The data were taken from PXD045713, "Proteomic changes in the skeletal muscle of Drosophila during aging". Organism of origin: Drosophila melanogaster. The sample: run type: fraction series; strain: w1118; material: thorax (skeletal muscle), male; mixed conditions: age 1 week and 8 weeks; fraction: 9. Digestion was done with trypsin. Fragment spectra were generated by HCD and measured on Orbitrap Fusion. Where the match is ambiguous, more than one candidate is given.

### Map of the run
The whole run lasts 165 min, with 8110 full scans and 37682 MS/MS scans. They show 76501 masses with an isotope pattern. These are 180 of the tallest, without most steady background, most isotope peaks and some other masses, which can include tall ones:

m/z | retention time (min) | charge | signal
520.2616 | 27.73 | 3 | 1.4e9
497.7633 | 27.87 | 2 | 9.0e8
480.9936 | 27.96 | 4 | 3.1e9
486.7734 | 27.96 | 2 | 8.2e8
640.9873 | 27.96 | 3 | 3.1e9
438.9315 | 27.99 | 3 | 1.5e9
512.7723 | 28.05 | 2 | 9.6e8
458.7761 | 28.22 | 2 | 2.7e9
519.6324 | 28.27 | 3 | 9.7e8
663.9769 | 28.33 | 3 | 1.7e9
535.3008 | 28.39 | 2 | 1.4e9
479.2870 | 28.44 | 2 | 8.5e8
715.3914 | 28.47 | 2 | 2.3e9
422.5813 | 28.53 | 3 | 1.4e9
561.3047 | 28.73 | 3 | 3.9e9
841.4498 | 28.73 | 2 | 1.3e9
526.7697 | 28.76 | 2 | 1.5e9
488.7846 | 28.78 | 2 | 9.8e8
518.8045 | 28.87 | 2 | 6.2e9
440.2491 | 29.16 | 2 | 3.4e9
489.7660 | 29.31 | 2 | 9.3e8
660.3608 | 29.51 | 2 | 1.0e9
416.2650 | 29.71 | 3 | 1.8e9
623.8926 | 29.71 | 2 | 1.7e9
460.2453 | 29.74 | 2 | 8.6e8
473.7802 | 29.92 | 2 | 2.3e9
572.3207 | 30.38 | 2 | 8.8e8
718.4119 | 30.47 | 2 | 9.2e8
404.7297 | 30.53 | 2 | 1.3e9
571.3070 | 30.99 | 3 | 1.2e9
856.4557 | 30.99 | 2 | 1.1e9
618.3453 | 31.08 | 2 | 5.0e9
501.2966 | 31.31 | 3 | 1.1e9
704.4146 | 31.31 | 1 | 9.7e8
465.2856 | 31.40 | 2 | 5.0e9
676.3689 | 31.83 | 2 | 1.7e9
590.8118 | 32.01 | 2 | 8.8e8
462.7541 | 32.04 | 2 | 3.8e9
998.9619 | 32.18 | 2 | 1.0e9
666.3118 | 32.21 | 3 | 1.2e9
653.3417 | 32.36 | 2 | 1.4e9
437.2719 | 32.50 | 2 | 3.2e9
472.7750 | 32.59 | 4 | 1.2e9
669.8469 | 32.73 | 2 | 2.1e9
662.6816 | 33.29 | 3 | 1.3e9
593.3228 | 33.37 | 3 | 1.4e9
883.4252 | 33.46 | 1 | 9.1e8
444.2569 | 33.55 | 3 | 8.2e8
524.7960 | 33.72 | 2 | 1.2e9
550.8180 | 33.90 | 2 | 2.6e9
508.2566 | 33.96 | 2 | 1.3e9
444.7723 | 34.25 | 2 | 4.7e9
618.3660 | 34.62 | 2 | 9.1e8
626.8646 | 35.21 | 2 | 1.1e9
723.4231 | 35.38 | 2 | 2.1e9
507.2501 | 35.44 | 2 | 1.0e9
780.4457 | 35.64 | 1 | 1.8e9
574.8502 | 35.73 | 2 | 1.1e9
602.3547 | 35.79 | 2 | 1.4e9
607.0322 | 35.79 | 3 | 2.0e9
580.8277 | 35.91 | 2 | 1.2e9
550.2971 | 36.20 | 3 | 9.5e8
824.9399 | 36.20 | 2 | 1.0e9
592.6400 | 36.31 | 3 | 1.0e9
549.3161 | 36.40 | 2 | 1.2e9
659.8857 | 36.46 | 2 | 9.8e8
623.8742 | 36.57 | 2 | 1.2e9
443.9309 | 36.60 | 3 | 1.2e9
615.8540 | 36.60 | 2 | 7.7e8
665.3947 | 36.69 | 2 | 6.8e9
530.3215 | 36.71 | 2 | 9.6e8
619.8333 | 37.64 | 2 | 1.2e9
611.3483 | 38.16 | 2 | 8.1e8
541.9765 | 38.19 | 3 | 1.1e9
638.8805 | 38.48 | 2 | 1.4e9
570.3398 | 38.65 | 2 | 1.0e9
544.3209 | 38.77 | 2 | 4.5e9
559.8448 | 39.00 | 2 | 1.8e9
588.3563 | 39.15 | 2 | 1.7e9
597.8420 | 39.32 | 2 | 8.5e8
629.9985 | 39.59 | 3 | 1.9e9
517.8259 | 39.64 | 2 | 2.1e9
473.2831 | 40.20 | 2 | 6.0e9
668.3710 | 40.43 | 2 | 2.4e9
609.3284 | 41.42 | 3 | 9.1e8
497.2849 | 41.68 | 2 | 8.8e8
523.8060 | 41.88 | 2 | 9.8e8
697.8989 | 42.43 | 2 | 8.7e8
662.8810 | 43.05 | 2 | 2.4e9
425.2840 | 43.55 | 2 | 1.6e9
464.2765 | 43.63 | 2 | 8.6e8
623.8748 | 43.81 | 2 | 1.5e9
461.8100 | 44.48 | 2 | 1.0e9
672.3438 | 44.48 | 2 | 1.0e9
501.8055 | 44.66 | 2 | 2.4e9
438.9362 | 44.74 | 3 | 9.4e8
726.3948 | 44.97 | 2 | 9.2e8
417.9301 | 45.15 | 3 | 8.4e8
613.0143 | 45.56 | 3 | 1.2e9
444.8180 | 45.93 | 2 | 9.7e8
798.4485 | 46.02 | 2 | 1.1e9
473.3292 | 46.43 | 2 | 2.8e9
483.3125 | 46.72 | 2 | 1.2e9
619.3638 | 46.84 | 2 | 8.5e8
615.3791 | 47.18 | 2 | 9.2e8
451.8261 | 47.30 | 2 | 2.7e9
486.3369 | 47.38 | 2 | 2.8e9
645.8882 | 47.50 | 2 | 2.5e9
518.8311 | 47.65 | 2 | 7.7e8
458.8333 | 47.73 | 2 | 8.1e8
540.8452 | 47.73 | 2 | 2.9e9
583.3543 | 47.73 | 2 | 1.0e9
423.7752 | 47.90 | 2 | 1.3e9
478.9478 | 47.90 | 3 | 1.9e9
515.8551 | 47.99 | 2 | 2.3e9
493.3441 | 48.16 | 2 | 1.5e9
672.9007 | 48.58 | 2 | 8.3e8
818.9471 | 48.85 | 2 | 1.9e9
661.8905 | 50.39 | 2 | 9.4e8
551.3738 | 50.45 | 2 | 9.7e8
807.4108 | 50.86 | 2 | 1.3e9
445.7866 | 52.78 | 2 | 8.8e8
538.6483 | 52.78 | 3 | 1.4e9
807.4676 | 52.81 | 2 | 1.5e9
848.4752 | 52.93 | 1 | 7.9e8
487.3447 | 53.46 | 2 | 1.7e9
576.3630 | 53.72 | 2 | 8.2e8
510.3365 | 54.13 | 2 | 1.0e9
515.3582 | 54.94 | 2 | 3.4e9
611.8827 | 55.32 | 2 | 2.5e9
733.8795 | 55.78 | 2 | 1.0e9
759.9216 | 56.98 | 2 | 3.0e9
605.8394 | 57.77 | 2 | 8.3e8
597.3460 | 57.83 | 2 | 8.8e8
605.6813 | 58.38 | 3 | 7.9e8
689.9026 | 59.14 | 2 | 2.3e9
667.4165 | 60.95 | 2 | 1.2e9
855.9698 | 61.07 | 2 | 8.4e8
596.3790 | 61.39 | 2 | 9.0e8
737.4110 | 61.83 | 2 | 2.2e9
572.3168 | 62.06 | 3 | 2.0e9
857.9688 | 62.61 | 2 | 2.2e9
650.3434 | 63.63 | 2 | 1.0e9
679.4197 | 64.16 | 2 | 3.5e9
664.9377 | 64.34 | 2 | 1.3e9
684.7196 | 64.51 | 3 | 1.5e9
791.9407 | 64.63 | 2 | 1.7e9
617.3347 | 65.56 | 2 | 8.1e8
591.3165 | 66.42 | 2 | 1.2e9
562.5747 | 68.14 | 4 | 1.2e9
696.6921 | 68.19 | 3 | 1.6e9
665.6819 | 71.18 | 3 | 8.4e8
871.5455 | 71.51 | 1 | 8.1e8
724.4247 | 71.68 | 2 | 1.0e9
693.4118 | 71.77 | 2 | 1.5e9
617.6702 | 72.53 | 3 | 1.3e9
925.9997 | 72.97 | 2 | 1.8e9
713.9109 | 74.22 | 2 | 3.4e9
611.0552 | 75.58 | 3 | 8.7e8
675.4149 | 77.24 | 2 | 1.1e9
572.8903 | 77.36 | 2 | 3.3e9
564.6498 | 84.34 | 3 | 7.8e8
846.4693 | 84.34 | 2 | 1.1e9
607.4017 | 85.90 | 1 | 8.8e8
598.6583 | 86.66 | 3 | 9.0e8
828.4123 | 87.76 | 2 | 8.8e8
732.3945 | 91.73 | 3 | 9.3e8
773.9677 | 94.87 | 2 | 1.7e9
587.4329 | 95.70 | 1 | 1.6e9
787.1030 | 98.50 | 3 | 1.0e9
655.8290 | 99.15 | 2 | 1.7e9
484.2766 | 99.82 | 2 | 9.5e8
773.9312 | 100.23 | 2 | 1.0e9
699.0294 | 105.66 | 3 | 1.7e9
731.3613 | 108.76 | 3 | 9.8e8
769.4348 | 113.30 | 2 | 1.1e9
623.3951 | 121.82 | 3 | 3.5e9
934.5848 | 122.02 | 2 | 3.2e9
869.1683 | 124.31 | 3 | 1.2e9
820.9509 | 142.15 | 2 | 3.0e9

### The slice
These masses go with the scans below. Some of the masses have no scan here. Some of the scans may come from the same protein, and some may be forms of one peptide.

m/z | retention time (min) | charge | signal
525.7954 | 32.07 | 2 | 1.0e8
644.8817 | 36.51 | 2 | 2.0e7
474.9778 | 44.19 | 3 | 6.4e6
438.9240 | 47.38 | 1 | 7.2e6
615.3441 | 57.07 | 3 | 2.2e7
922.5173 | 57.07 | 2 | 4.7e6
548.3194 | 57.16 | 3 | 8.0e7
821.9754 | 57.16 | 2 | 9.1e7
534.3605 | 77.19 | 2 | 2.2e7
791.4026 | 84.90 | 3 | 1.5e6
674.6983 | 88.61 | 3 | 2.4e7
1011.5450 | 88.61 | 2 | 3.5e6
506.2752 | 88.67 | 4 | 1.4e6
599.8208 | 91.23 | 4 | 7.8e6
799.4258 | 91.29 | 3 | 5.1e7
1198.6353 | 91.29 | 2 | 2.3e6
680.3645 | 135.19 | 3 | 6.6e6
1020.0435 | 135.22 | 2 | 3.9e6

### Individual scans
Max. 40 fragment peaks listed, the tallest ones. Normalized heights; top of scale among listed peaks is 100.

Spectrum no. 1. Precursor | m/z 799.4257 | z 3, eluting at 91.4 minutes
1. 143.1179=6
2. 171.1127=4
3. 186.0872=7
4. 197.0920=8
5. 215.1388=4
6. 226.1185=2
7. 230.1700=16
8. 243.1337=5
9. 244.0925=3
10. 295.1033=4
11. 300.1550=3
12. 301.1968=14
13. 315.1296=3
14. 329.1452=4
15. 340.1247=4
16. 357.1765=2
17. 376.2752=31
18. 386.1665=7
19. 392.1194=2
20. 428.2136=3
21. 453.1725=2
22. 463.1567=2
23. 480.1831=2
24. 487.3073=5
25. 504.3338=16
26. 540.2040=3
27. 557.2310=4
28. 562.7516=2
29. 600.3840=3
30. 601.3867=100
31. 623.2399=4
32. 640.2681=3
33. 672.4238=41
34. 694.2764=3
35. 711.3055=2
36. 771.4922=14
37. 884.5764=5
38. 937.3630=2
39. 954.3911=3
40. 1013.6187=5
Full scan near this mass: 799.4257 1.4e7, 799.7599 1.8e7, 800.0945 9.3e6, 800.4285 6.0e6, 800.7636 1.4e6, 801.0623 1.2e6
Ions assigned: 376.2752: y1 +K[TMT6plex]; 504.3338: y2 +Q; 601.3867: y3 +P; 301.1968: y3^2; 672.4238: y4 +A; 771.4922: y5 +V; 884.5764: y6 +I; 1013.6187: y7 +E; 329.1452: b3 +[Acetyl]-TAN; 386.1665: b4 +G; 557.2310: b6 +NG; 487.3073: y2-NH3; 197.0920: b2-H2O; 540.2040: b6-NH3; 640.2681: b7-H2O; 711.3055: b8-H2O; 954.3911: b10-H2O; 143.1179: int(LG-CO); 171.1127: int(LG); 186.0872: int(AN); 215.1388: int(IE-CO); 226.1185: int(PQ); 243.1337: int(IE); 244.0925: int(QD); 300.1550: int(GIE); 315.1296: int(AQD); 357.1765: int(QDL); 428.2136: int(AQDL); 230.1700: whole tag
Candidate: [Acetyl]-TANGNGTAQDLGAGIEIVAPQK[TMT6plex]
Confidence in the match: 90%

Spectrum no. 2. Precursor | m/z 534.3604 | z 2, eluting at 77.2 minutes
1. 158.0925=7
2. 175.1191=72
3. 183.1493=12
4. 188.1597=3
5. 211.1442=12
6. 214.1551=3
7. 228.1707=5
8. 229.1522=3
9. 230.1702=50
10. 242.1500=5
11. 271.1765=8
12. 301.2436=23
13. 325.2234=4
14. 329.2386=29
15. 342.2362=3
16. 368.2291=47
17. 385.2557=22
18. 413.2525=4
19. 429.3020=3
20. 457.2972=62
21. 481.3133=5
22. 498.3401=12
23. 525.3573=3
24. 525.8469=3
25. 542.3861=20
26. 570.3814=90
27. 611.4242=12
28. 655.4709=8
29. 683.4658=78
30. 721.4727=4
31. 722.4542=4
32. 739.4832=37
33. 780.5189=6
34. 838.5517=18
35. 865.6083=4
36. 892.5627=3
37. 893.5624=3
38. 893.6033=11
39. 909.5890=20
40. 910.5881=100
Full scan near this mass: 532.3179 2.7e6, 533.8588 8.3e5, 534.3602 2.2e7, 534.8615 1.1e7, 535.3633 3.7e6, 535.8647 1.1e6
Ions assigned: 175.1191: y1 +R; 385.2557: y3 +PL; 498.3401: y4 +I; 611.4242: y5 +I; 739.4832: y6 +Q; 329.2386: b1 +[TMT6plex]-V; 457.2972: b2 +Q; 570.3814: b3 +I; 683.4658: b4 +I; 780.5189: b5 +P; 893.6033: b6 +L; 158.0925: y1-NH3; 271.1765: y2-NH3; 368.2291: y3-NH3; 481.3133: y4-NH3; 722.4542: y6-NH3; 301.2436: a1; 429.3020: a2; 542.3861: a3; 655.4709: a4; 865.6083: a6; 525.3573: parent-H2O^2; 525.8469: parent-NH3^2; 183.1493: int(IP-CO); 211.1442: int(IP); 214.1551: int(QI-CO); 242.1500: int(QI); 230.1702: whole tag
Candidate: [TMT6plex]-VQIIPLR
Confidence in the match: 99%

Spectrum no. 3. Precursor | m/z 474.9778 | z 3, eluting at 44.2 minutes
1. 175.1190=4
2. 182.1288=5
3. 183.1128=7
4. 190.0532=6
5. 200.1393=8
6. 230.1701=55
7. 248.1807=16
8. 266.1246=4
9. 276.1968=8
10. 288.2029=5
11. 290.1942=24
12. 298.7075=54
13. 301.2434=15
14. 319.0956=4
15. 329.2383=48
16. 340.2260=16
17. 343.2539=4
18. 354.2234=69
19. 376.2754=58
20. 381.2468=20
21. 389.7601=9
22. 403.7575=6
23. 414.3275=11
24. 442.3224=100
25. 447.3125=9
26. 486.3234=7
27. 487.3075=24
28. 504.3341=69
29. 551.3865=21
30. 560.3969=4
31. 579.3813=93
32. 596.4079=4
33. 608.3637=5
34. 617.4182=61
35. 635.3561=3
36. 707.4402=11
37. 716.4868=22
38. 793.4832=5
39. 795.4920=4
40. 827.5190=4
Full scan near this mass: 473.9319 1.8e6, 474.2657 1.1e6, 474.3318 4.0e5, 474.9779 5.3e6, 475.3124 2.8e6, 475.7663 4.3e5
Ions assigned: 376.2754: y1 +K[TMT6plex]; 504.3341: y2 +Q; 617.4182: y3 +I; 716.4868: y4 +V; 329.2383: b1 +[TMT6plex]-V; 442.3224: b2 +I; 579.3813: b3 +H; 290.1942: b3^2; 707.4402: b4 +Q; 354.2234: b4^2; 403.7575: b5^2 +V; 486.3234: y2-H2O; 487.3075: y2-NH3; 827.5190: y5-NH3; 301.2434: a1; 414.3275: a2; 551.3865: a3; 266.1246: int(HQ); 230.1701: whole tag
Candidate: [TMT6plex]-VIHQVIQK[TMT6plex]
Confidence in the match: 99%

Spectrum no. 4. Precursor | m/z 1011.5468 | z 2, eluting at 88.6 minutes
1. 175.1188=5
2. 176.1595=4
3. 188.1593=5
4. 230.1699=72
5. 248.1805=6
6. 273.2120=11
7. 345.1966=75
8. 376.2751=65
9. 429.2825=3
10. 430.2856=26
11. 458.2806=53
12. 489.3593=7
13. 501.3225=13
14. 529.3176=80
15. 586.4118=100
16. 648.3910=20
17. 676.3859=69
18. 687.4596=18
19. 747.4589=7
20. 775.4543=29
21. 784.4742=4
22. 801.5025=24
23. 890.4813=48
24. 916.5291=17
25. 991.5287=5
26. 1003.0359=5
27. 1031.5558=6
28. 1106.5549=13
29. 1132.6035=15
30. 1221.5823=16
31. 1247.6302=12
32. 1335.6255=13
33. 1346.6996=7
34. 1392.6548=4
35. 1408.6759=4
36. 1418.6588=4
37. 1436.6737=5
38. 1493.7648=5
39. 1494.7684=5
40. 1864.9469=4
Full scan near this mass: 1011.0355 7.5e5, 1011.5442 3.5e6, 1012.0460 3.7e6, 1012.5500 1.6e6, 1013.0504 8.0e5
Ions assigned: 376.2751: y1 +K[TMT6plex]; 489.3593: y2 +L; 586.4118: y3 +P; 687.4596: y4 +T; 801.5025: y5 +N; 916.5291: y6 +D; 1031.5558: y7 +D; 1132.6035: y8 +T; 1247.6302: y9 +D; 1346.6996: y10 +V; 1493.7648: y11 +F; 345.1966: b1 +[TMT6plex]-D; 458.2806: b2 +L; 529.3176: b3 +A; 676.3859: b4 +F; 775.4543: b5 +V; 890.4813: b6 +D; 991.5287: b7 +T; 1106.5549: b8 +D; 1221.5823: b9 +D; 1335.6255: b10 +N; 1436.6737: b11 +T; 784.4742: y5-NH3; 1418.6588: b11-H2O; 430.2856: a2; 501.3225: a3; 648.3910: a4; 747.4589: a5; 1408.6759: a11; 1003.0359: parent-NH3^2; 230.1699: whole tag; 1494.7684: y11 isotope
Candidate: [TMT6plex]-DLAFVDTDDNTPLK[TMT6plex]
Confidence in the match: 99%

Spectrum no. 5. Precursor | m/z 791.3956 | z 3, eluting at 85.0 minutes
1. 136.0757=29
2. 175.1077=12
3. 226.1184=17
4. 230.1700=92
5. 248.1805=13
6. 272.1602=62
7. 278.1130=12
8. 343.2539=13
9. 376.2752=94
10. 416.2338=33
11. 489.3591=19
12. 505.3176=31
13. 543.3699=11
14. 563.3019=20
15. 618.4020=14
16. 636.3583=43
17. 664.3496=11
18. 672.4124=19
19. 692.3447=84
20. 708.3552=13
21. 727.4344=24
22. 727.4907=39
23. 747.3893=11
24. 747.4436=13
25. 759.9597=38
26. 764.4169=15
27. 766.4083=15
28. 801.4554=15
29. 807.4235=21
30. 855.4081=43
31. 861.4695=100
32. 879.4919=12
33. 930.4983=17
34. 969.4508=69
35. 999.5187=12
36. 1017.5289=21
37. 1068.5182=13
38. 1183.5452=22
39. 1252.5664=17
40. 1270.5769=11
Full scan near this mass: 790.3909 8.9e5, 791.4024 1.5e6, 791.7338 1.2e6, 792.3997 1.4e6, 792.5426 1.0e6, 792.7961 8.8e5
Ions assigned: 376.2752: y1 +K[TMT6plex]; 505.3176: y2 +E; 636.3583: y3 +M; 764.4169: y4 +Q; 861.4695: y5 +P; 416.2338: b2 +[TMT6plex]-AD; 563.3019: b3 +F; 692.3447: b4 +E; 855.4081: b5 +Y; 969.4508: b6 +N; 1068.5182: b7 +V; 1183.5452: b8 +D; 1270.5769: b9 +S; 747.3893: y4-NH3; 1252.5664: b9-H2O; 664.3496: a4; 226.1184: int(QP); 278.1130: int(YN); 136.0757: imm Y; 230.1700: whole tag
Candidate: [TMT6plex]-ADFEYNVDSLQPQMEK[TMT6plex]
Confidence in the match: 90%

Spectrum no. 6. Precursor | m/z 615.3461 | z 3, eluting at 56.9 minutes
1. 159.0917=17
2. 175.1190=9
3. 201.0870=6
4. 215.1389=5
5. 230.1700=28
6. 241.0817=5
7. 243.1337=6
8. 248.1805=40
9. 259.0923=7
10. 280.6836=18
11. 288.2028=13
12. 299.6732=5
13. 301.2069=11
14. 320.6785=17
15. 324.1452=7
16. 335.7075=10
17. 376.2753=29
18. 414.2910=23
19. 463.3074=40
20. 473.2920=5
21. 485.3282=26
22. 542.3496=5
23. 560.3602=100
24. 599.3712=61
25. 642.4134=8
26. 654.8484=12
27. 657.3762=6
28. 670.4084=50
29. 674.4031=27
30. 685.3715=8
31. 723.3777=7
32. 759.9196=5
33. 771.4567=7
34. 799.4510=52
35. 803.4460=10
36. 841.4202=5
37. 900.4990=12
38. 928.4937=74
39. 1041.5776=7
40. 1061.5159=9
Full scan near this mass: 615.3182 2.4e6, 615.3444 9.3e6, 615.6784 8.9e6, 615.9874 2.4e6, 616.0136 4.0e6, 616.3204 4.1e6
Ions assigned: 376.2753: y1 +K[TMT6plex]; 463.3074: y2 +S; 560.3602: y3 +P; 280.6836: y3^2; 674.4031: y4 +N; 803.4460: y5 +E; 301.2069: b1 +[TMT6plex]-A; 414.2910: b2 +L; 485.3282: b3 +A; 599.3712: b4 +N; 670.4084: b5 +A; 799.4510: b6 +E; 928.4937: b7 +E; 1041.5776: b8 +L; 542.3496: y3-H2O; 657.3762: y4-NH3; 642.4134: a5; 771.4567: a6; 900.4990: a7; 201.0870: int(AE); 215.1389: int(EL-CO); 241.0817: int(EE-H2O); 243.1337: int(EL); 259.0923: int(EE); 230.1700: whole tag
Candidate: [TMT6plex]-ALANAEELENPSK[TMT6plex]
Confidence in the match: 99%

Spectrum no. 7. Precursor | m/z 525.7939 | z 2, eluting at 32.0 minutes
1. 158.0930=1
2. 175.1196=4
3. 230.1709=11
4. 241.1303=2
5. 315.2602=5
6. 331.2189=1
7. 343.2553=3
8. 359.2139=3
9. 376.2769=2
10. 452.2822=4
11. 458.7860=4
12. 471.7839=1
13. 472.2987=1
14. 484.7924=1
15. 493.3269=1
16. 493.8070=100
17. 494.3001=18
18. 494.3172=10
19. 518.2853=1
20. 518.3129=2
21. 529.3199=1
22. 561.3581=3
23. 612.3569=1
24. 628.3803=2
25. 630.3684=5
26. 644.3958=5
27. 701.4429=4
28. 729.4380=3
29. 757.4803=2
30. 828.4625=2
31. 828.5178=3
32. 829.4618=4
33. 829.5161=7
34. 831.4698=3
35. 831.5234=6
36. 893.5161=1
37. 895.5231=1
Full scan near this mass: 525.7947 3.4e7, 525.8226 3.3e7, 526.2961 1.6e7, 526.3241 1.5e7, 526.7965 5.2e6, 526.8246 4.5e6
Ions assigned: 175.1196: y1 +R; 359.2139: b1 +[TMT6plex]-E; 472.2987: b2 +L; 529.3199: b3 +G; 630.3684: b4 +T; 729.4380: b5 +V; 158.0930: y1-NH3; 628.3803: y6-CH4SO; 612.3569: b4-H2O; 331.2189: a1; 701.4429: a5; 230.1709: whole tag
Candidate: [TMT6plex]-ELGTVM[Oxidation]R
Confidence in the match: 90%

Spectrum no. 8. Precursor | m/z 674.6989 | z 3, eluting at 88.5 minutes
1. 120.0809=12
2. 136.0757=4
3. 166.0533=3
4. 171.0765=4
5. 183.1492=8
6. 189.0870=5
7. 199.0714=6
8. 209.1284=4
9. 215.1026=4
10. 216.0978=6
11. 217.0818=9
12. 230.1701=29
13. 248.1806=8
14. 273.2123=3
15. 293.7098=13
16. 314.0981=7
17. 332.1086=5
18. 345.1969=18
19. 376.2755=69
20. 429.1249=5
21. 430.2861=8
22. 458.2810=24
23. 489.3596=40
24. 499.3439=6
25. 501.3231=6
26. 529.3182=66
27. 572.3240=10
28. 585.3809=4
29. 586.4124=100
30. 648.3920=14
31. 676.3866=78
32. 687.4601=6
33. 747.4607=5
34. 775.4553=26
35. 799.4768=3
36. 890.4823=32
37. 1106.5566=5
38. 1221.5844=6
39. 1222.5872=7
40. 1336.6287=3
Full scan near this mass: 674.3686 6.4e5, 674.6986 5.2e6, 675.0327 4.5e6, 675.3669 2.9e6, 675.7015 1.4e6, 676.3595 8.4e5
Same neutral mass as scan 4, at another charge and at about the same time. Recurring here: that scan's b5, b6, b8, b9, y1, y2, y3 and y4.
Ions assigned: 376.2755: y1 +K[TMT6plex]; 489.3596: y2 +L; 586.4124: y3 +P; 293.7098: y3^2; 687.4601: y4 +T; 345.1969: b1 +[TMT6plex]-D; 458.2810: b2 +L; 529.3182: b3 +A; 676.3866: b4 +F; 775.4553: b5 +V; 890.4823: b6 +D; 1106.5566: b8 +TD; 1221.5844: b9 +D; 430.2861: a2; 501.3231: a3; 648.3920: a4; 747.4607: a5; 189.0870: int(DT-CO); 199.0714: int(DT-H2O); 215.1026: int(VD); 216.0978: int(NT); 217.0818: int(DT); 314.0981: int(DTD-H2O); 332.1086: int(DTD); 120.0809: imm F; 230.1701: whole tag; 1222.5872: b9 isotope
Candidate: [TMT6plex]-DLAFVDTDDNTPLK[TMT6plex]
Confidence in the match: 99%

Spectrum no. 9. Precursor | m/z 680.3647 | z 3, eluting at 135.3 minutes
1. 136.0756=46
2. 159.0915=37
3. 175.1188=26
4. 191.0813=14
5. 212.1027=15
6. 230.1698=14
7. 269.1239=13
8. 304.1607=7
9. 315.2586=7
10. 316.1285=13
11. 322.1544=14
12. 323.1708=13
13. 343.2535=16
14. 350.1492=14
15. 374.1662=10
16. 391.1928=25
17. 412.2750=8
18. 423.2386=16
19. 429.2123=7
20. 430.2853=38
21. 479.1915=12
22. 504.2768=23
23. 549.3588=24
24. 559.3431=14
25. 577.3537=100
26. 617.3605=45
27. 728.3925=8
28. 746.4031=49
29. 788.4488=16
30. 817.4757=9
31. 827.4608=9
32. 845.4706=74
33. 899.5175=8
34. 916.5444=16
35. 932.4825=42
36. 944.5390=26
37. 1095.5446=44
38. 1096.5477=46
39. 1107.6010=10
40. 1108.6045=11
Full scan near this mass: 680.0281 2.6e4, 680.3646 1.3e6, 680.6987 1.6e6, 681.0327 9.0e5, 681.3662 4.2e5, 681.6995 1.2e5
Ions assigned: 175.1188: y1 +R; 304.1607: y2 +E; 391.1928: y3 +S; 504.2768: y4 +L; 617.3605: y5 +L; 746.4031: y6 +E; 932.4825: y7 +W; 1095.5446: y8 +Y; 343.2535: b1 +[TMT6plex]-L; 430.2853: b2 +S; 577.3537: b3 +F; 788.4488: b5 +PN; 845.4706: b6 +G; 944.5390: b7 +V; 1107.6010: b8 +Y; 374.1662: y3-NH3; 728.3925: y6-H2O; 412.2750: b2-H2O; 559.3431: b3-H2O; 827.4608: b6-H2O; 315.2586: a1; 549.3588: a3; 817.4757: a6; 916.5444: a7; 212.1027: int(PN); 269.1239: int(PNG); 316.1285: int(WE); 322.1544: int(YW-CO); 350.1492: int(YW); 429.2123: int(WEL); 479.1915: int(YWE); 136.0756: imm Y; 159.0915: imm W; 230.1698: whole tag; 1096.5477: y8 isotope; 1108.6045: b8 isotope
Candidate: [TMT6plex]-LSFPNGVYWELLSER
Confidence in the match: 99%

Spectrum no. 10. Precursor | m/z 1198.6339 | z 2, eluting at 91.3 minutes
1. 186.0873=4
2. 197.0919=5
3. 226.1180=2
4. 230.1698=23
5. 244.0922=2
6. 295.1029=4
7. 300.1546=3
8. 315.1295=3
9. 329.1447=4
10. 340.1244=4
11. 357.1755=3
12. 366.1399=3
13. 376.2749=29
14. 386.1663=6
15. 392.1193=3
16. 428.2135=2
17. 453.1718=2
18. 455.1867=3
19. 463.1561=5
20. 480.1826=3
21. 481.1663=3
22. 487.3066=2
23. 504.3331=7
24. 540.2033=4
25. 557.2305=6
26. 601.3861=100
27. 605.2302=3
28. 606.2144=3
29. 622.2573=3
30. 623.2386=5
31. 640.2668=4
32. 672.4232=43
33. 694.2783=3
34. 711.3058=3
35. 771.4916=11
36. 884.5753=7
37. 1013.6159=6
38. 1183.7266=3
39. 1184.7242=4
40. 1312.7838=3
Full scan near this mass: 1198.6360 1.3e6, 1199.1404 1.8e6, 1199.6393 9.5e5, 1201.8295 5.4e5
The same neutral mass as scan 1, at another charge and at about the same time. Recurring here: that scan's b6, y1, y2, y3, y4, y5, y6 and y7.
Ions assigned: 376.2749: y1 +K[TMT6plex]; 504.3331: y2 +Q; 601.3861: y3 +P; 672.4232: y4 +A; 771.4916: y5 +V; 884.5753: y6 +I; 1013.6159: y7 +E; 1183.7266: y9 +GI; 329.1447: b3 +[Acetyl]-TAN; 386.1663: b4 +G; 557.2305: b6 +NG; 487.3066: y2-NH3; 197.0919: b2-H2O; 540.2033: b6-NH3; 640.2668: b7-H2O; 711.3058: b8-H2O; 186.0873: int(AN); 226.1180: int(PQ); 244.0922: int(QD); 300.1546: int(GIE); 315.1295: int(AQD); 357.1755: int(QDL); 428.2135: int(AQDL); 230.1698: whole tag; 1184.7242: y9 isotope
Candidate: [Acetyl]-TANGNGTAQDLGAGIEIVAPQK[TMT6plex]
Confidence in the match: 99%

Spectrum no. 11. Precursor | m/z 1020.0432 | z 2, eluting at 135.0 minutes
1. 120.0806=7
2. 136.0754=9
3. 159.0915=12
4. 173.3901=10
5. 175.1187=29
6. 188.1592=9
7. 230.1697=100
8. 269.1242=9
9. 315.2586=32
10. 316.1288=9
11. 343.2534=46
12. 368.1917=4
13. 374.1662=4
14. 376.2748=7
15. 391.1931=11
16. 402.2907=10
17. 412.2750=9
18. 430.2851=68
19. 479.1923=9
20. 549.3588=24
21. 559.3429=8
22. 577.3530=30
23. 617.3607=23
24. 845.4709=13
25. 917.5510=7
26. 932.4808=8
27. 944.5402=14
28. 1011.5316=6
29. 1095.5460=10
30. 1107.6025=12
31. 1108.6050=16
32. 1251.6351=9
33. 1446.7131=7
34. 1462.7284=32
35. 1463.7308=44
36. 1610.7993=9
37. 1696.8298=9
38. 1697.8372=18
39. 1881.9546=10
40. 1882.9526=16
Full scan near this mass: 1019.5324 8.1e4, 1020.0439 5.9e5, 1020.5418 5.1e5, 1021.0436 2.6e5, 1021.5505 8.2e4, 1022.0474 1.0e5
The same neutral mass as scan 9, in a different charge state and at about the same time. Recurring here: scan 9's b6, b7, b8, y1, y3, y5, y7 and y8.
Ions assigned: 175.1187: y1 +R; 391.1931: y3 +SE; 617.3607: y5 +LL; 932.4808: y7 +WE; 1095.5460: y8 +Y; 1251.6351: y10 +GV; 1462.7284: y12 +PN; 1696.8298: y14 +SF; 343.2534: b1 +[TMT6plex]-L; 430.2851: b2 +S; 577.3530: b3 +F; 845.4709: b6 +PNG; 944.5402: b7 +V; 1107.6025: b8 +Y; 374.1662: y3-NH3; 412.2750: b2-H2O; 559.3429: b3-H2O; 315.2586: a1; 402.2907: a2; 549.3588: a3; 1011.5316: parent-NH3^2; 269.1242: int(PNG); 316.1288: int(WE); 368.1917: int(PNGV); 479.1923: int(YWE); 120.0806: imm F; 136.0754: imm Y; 159.0915: imm W; 230.1697: whole tag; 1108.6050: b8 isotope; 1463.7308: y12 isotope
Candidate: [TMT6plex]-LSFPNGVYWELLSER
Confidence in the match: 99%

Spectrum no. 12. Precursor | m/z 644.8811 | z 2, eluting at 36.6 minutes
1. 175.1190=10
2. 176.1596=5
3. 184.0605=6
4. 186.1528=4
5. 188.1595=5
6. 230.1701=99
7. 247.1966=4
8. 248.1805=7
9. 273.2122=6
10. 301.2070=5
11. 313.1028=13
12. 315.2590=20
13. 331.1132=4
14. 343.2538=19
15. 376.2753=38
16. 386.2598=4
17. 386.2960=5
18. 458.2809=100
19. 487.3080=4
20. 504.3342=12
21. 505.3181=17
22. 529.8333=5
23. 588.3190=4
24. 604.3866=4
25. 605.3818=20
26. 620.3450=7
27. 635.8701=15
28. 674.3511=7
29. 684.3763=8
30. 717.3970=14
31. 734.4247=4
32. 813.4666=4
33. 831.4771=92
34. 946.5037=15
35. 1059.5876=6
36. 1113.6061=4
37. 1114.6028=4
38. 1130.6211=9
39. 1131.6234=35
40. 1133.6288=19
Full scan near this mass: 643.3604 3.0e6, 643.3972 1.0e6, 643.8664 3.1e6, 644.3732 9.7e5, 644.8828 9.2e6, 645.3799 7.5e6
Ions assigned: 376.2753: y1 +K[TMT6plex]; 504.3342: y2 +Q; 605.3818: y3 +T; 734.4247: y4 +E; 831.4771: y5 +P; 946.5037: y6 +D; 343.2538: b1 +[TMT6plex]-I; 458.2809: b2 +D; 684.3763: b4 +PE; 487.3080: y2-NH3; 717.3970: y4-NH3; 813.4666: y5-H2O; 315.2590: a1; 635.8701: parent-H2O^2; 230.1701: whole tag
Candidate: [TMT6plex]-IDPETQK[TMT6plex]
Confidence in the match: 99%

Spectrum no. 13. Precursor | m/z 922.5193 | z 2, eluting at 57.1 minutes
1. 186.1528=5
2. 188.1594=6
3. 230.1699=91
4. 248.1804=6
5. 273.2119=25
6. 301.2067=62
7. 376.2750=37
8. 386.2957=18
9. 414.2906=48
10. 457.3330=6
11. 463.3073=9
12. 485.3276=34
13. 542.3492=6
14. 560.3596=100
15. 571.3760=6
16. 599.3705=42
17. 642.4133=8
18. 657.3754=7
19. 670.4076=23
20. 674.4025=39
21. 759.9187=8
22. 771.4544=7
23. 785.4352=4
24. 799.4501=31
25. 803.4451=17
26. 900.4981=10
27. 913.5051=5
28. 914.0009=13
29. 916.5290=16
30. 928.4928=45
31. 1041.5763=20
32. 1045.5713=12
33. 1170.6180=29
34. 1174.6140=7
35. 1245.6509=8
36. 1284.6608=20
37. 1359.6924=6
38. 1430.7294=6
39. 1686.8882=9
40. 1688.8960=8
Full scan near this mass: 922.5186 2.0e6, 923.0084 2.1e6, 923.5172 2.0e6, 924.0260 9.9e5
Same neutral mass as scan 6, in a different charge state and at about the same time. Shared peaks include scan 6's b6, b7, b8, y1, y2, y3, y4 and y5.
Ions assigned: 376.2750: y1 +K[TMT6plex]; 463.3073: y2 +S; 560.3596: y3 +P; 674.4025: y4 +N; 803.4451: y5 +E; 916.5290: y6 +L; 1045.5713: y7 +E; 1174.6140: y8 +E; 1245.6509: y9 +A; 1359.6924: y10 +N; 1430.7294: y11 +A; 301.2067: b1 +[TMT6plex]-A; 414.2906: b2 +L; 485.3276: b3 +A; 599.3705: b4 +N; 670.4076: b5 +A; 799.4501: b6 +E; 928.4928: b7 +E; 1041.5763: b8 +L; 1170.6180: b9 +E; 1284.6608: b10 +N; 542.3492: y3-H2O; 657.3754: y4-NH3; 785.4352: y5-H2O; 273.2119: a1; 386.2957: a2; 457.3330: a3; 571.3760: a4; 642.4133: a5; 771.4544: a6; 900.4981: a7; 913.5051: parent-H2O^2; 914.0009: parent-NH3^2; 230.1699: whole tag
Candidate: [TMT6plex]-ALANAEELENPSK[TMT6plex]
Confidence in the match: 90%

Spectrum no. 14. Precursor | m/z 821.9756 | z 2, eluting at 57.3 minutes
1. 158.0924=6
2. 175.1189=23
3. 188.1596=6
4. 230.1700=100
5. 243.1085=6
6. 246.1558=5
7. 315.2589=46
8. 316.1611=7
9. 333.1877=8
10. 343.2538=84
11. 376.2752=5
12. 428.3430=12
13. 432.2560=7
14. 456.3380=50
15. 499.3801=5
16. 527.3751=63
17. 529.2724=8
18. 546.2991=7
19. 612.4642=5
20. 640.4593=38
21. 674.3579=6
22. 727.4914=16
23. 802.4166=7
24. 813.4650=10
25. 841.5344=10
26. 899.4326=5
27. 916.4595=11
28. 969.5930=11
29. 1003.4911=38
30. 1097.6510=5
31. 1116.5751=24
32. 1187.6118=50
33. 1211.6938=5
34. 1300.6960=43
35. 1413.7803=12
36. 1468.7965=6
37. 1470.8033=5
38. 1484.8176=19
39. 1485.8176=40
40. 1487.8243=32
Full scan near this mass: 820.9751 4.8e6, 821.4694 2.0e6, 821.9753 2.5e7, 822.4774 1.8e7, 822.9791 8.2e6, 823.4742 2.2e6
Ions assigned: 175.1189: y1 +R; 246.1558: y2 +A; 333.1877: y3 +S; 432.2560: y4 +V; 546.2991: y5 +N; 674.3579: y6 +Q; 802.4166: y7 +Q; 916.4595: y8 +N; 1003.4911: y9 +S; 1116.5751: y10 +I; 1187.6118: y11 +A; 1300.6960: y12 +I; 343.2538: b1 +[TMT6plex]-L; 456.3380: b2 +I; 527.3751: b3 +A; 640.4593: b4 +I; 727.4914: b5 +S; 841.5344: b6 +N; 969.5930: b7 +Q; 1097.6510: b8 +Q; 1211.6938: b9 +N; 158.0924: y1-NH3; 316.1611: y3-NH3; 529.2724: y5-NH3; 899.4326: y8-NH3; 315.2589: a1; 428.3430: a2; 499.3801: a3; 612.4642: a4; 813.4650: parent-NH3^2; 243.1085: int(NQ); 230.1700: whole tag
Candidate: [TMT6plex]-LIAISNQQNVSAR
Confidence in the match: 99%

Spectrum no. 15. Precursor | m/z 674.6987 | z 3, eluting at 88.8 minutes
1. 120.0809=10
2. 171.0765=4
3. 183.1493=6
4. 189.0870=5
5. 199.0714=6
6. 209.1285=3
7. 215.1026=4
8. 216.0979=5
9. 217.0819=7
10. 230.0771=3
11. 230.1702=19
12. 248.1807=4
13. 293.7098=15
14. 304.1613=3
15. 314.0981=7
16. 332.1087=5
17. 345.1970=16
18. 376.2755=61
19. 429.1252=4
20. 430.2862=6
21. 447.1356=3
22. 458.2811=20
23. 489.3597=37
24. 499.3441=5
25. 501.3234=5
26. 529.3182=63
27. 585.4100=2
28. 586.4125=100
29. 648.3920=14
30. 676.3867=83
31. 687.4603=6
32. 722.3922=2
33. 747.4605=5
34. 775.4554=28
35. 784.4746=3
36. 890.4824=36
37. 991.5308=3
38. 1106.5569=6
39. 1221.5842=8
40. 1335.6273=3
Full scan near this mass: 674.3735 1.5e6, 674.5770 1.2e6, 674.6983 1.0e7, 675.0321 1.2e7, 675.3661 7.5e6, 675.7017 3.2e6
The same precursor as scan 8 and at about the same time. Recurring here: scan 8's b6, b8, b9, y1, y2, y3, y3^2 and y4.
Ions assigned: 376.2755: y1 +K[TMT6plex]; 489.3597: y2 +L; 586.4125: y3 +P; 293.7098: y3^2; 687.4603: y4 +T; 345.1970: b1 +[TMT6plex]-D; 458.2811: b2 +L; 529.3182: b3 +A; 676.3867: b4 +F; 775.4554: b5 +V; 890.4824: b6 +D; 991.5308: b7 +T; 1106.5569: b8 +D; 1221.5842: b9 +D; 1335.6273: b10 +N; 784.4746: y5-NH3; 430.2862: a2; 501.3234: a3; 648.3920: a4; 747.4605: a5; 189.0870: int(DT-CO); 199.0714: int(DT-H2O); 215.1026: int(VD); 216.0979: int(NT); 217.0819: int(DT); 230.0771: int(DN); 314.0981: int(DTD-H2O); 332.1087: int(DTD); 447.1356: int(DTDD); 120.0809: imm F; 230.1702: whole tag
Candidate: [TMT6plex]-DLAFVDTDDNTPLK[TMT6plex]
Confidence in the match: 99%

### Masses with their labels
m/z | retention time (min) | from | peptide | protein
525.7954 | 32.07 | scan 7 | [TMT6plex]-ELGTVM[Oxidation]R | Cam
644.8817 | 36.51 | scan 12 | [TMT6plex]-IDPETQK[TMT6plex] | Gbeta76C
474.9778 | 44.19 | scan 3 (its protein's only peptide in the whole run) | [TMT6plex]-VIHQVIQK[TMT6plex] | Uncharacterized protein, isoform D (Q86BI9) (rests on one peptide)
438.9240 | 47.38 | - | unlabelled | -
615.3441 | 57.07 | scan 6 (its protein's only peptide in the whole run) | [TMT6plex]-ALANAEELENPSK[TMT6plex] | FXNA-like protease (Q8MT48) (rests on one peptide)
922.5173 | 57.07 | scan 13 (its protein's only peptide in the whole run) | [TMT6plex]-ALANAEELENPSK[TMT6plex] | FXNA-like protease (Q8MT48) (rests on one peptide)
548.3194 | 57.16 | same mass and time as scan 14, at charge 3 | [TMT6plex]-LIAISNQQNVSAR | Galk
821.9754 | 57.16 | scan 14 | [TMT6plex]-LIAISNQQNVSAR | Galk
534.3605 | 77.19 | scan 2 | [TMT6plex]-VQIIPLR | Gbeta76C
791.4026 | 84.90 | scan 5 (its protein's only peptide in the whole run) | [TMT6plex]-ADFEYNVDSLQPQMEK[TMT6plex] | Prp39 (rests on one peptide)
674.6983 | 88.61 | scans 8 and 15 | [TMT6plex]-DLAFVDTDDNTPLK[TMT6plex] | uex
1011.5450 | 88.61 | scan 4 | [TMT6plex]-DLAFVDTDDNTPLK[TMT6plex] | uex
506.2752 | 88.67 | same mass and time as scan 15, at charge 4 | [TMT6plex]-DLAFVDTDDNTPLK[TMT6plex] | uex
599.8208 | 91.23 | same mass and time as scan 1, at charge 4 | [Acetyl]-TANGNGTAQDLGAGIEIVAPQK[TMT6plex] | Galk
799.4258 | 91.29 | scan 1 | [Acetyl]-TANGNGTAQDLGAGIEIVAPQK[TMT6plex] | Galk
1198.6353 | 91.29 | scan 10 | [Acetyl]-TANGNGTAQDLGAGIEIVAPQK[TMT6plex] | Galk
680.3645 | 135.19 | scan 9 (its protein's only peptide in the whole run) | [TMT6plex]-LSFPNGVYWELLSER | lost (rests on one peptide)
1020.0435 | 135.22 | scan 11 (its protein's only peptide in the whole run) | [TMT6plex]-LSFPNGVYWELLSER | lost (rests on one peptide)

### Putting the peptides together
- Scans 1, 10 and 14: 2 peptides of GH11113p (Galk, Q95U34). These scans cover residues 2-23 and 412-424 of its 490 residues.
- Scans 2 and 12: 2 peptides of Guanine nucleotide-binding protein subunit beta-2 (Gbeta76C, P29829). These scans cover residues 4-10 and 94-100 of its 346 residues.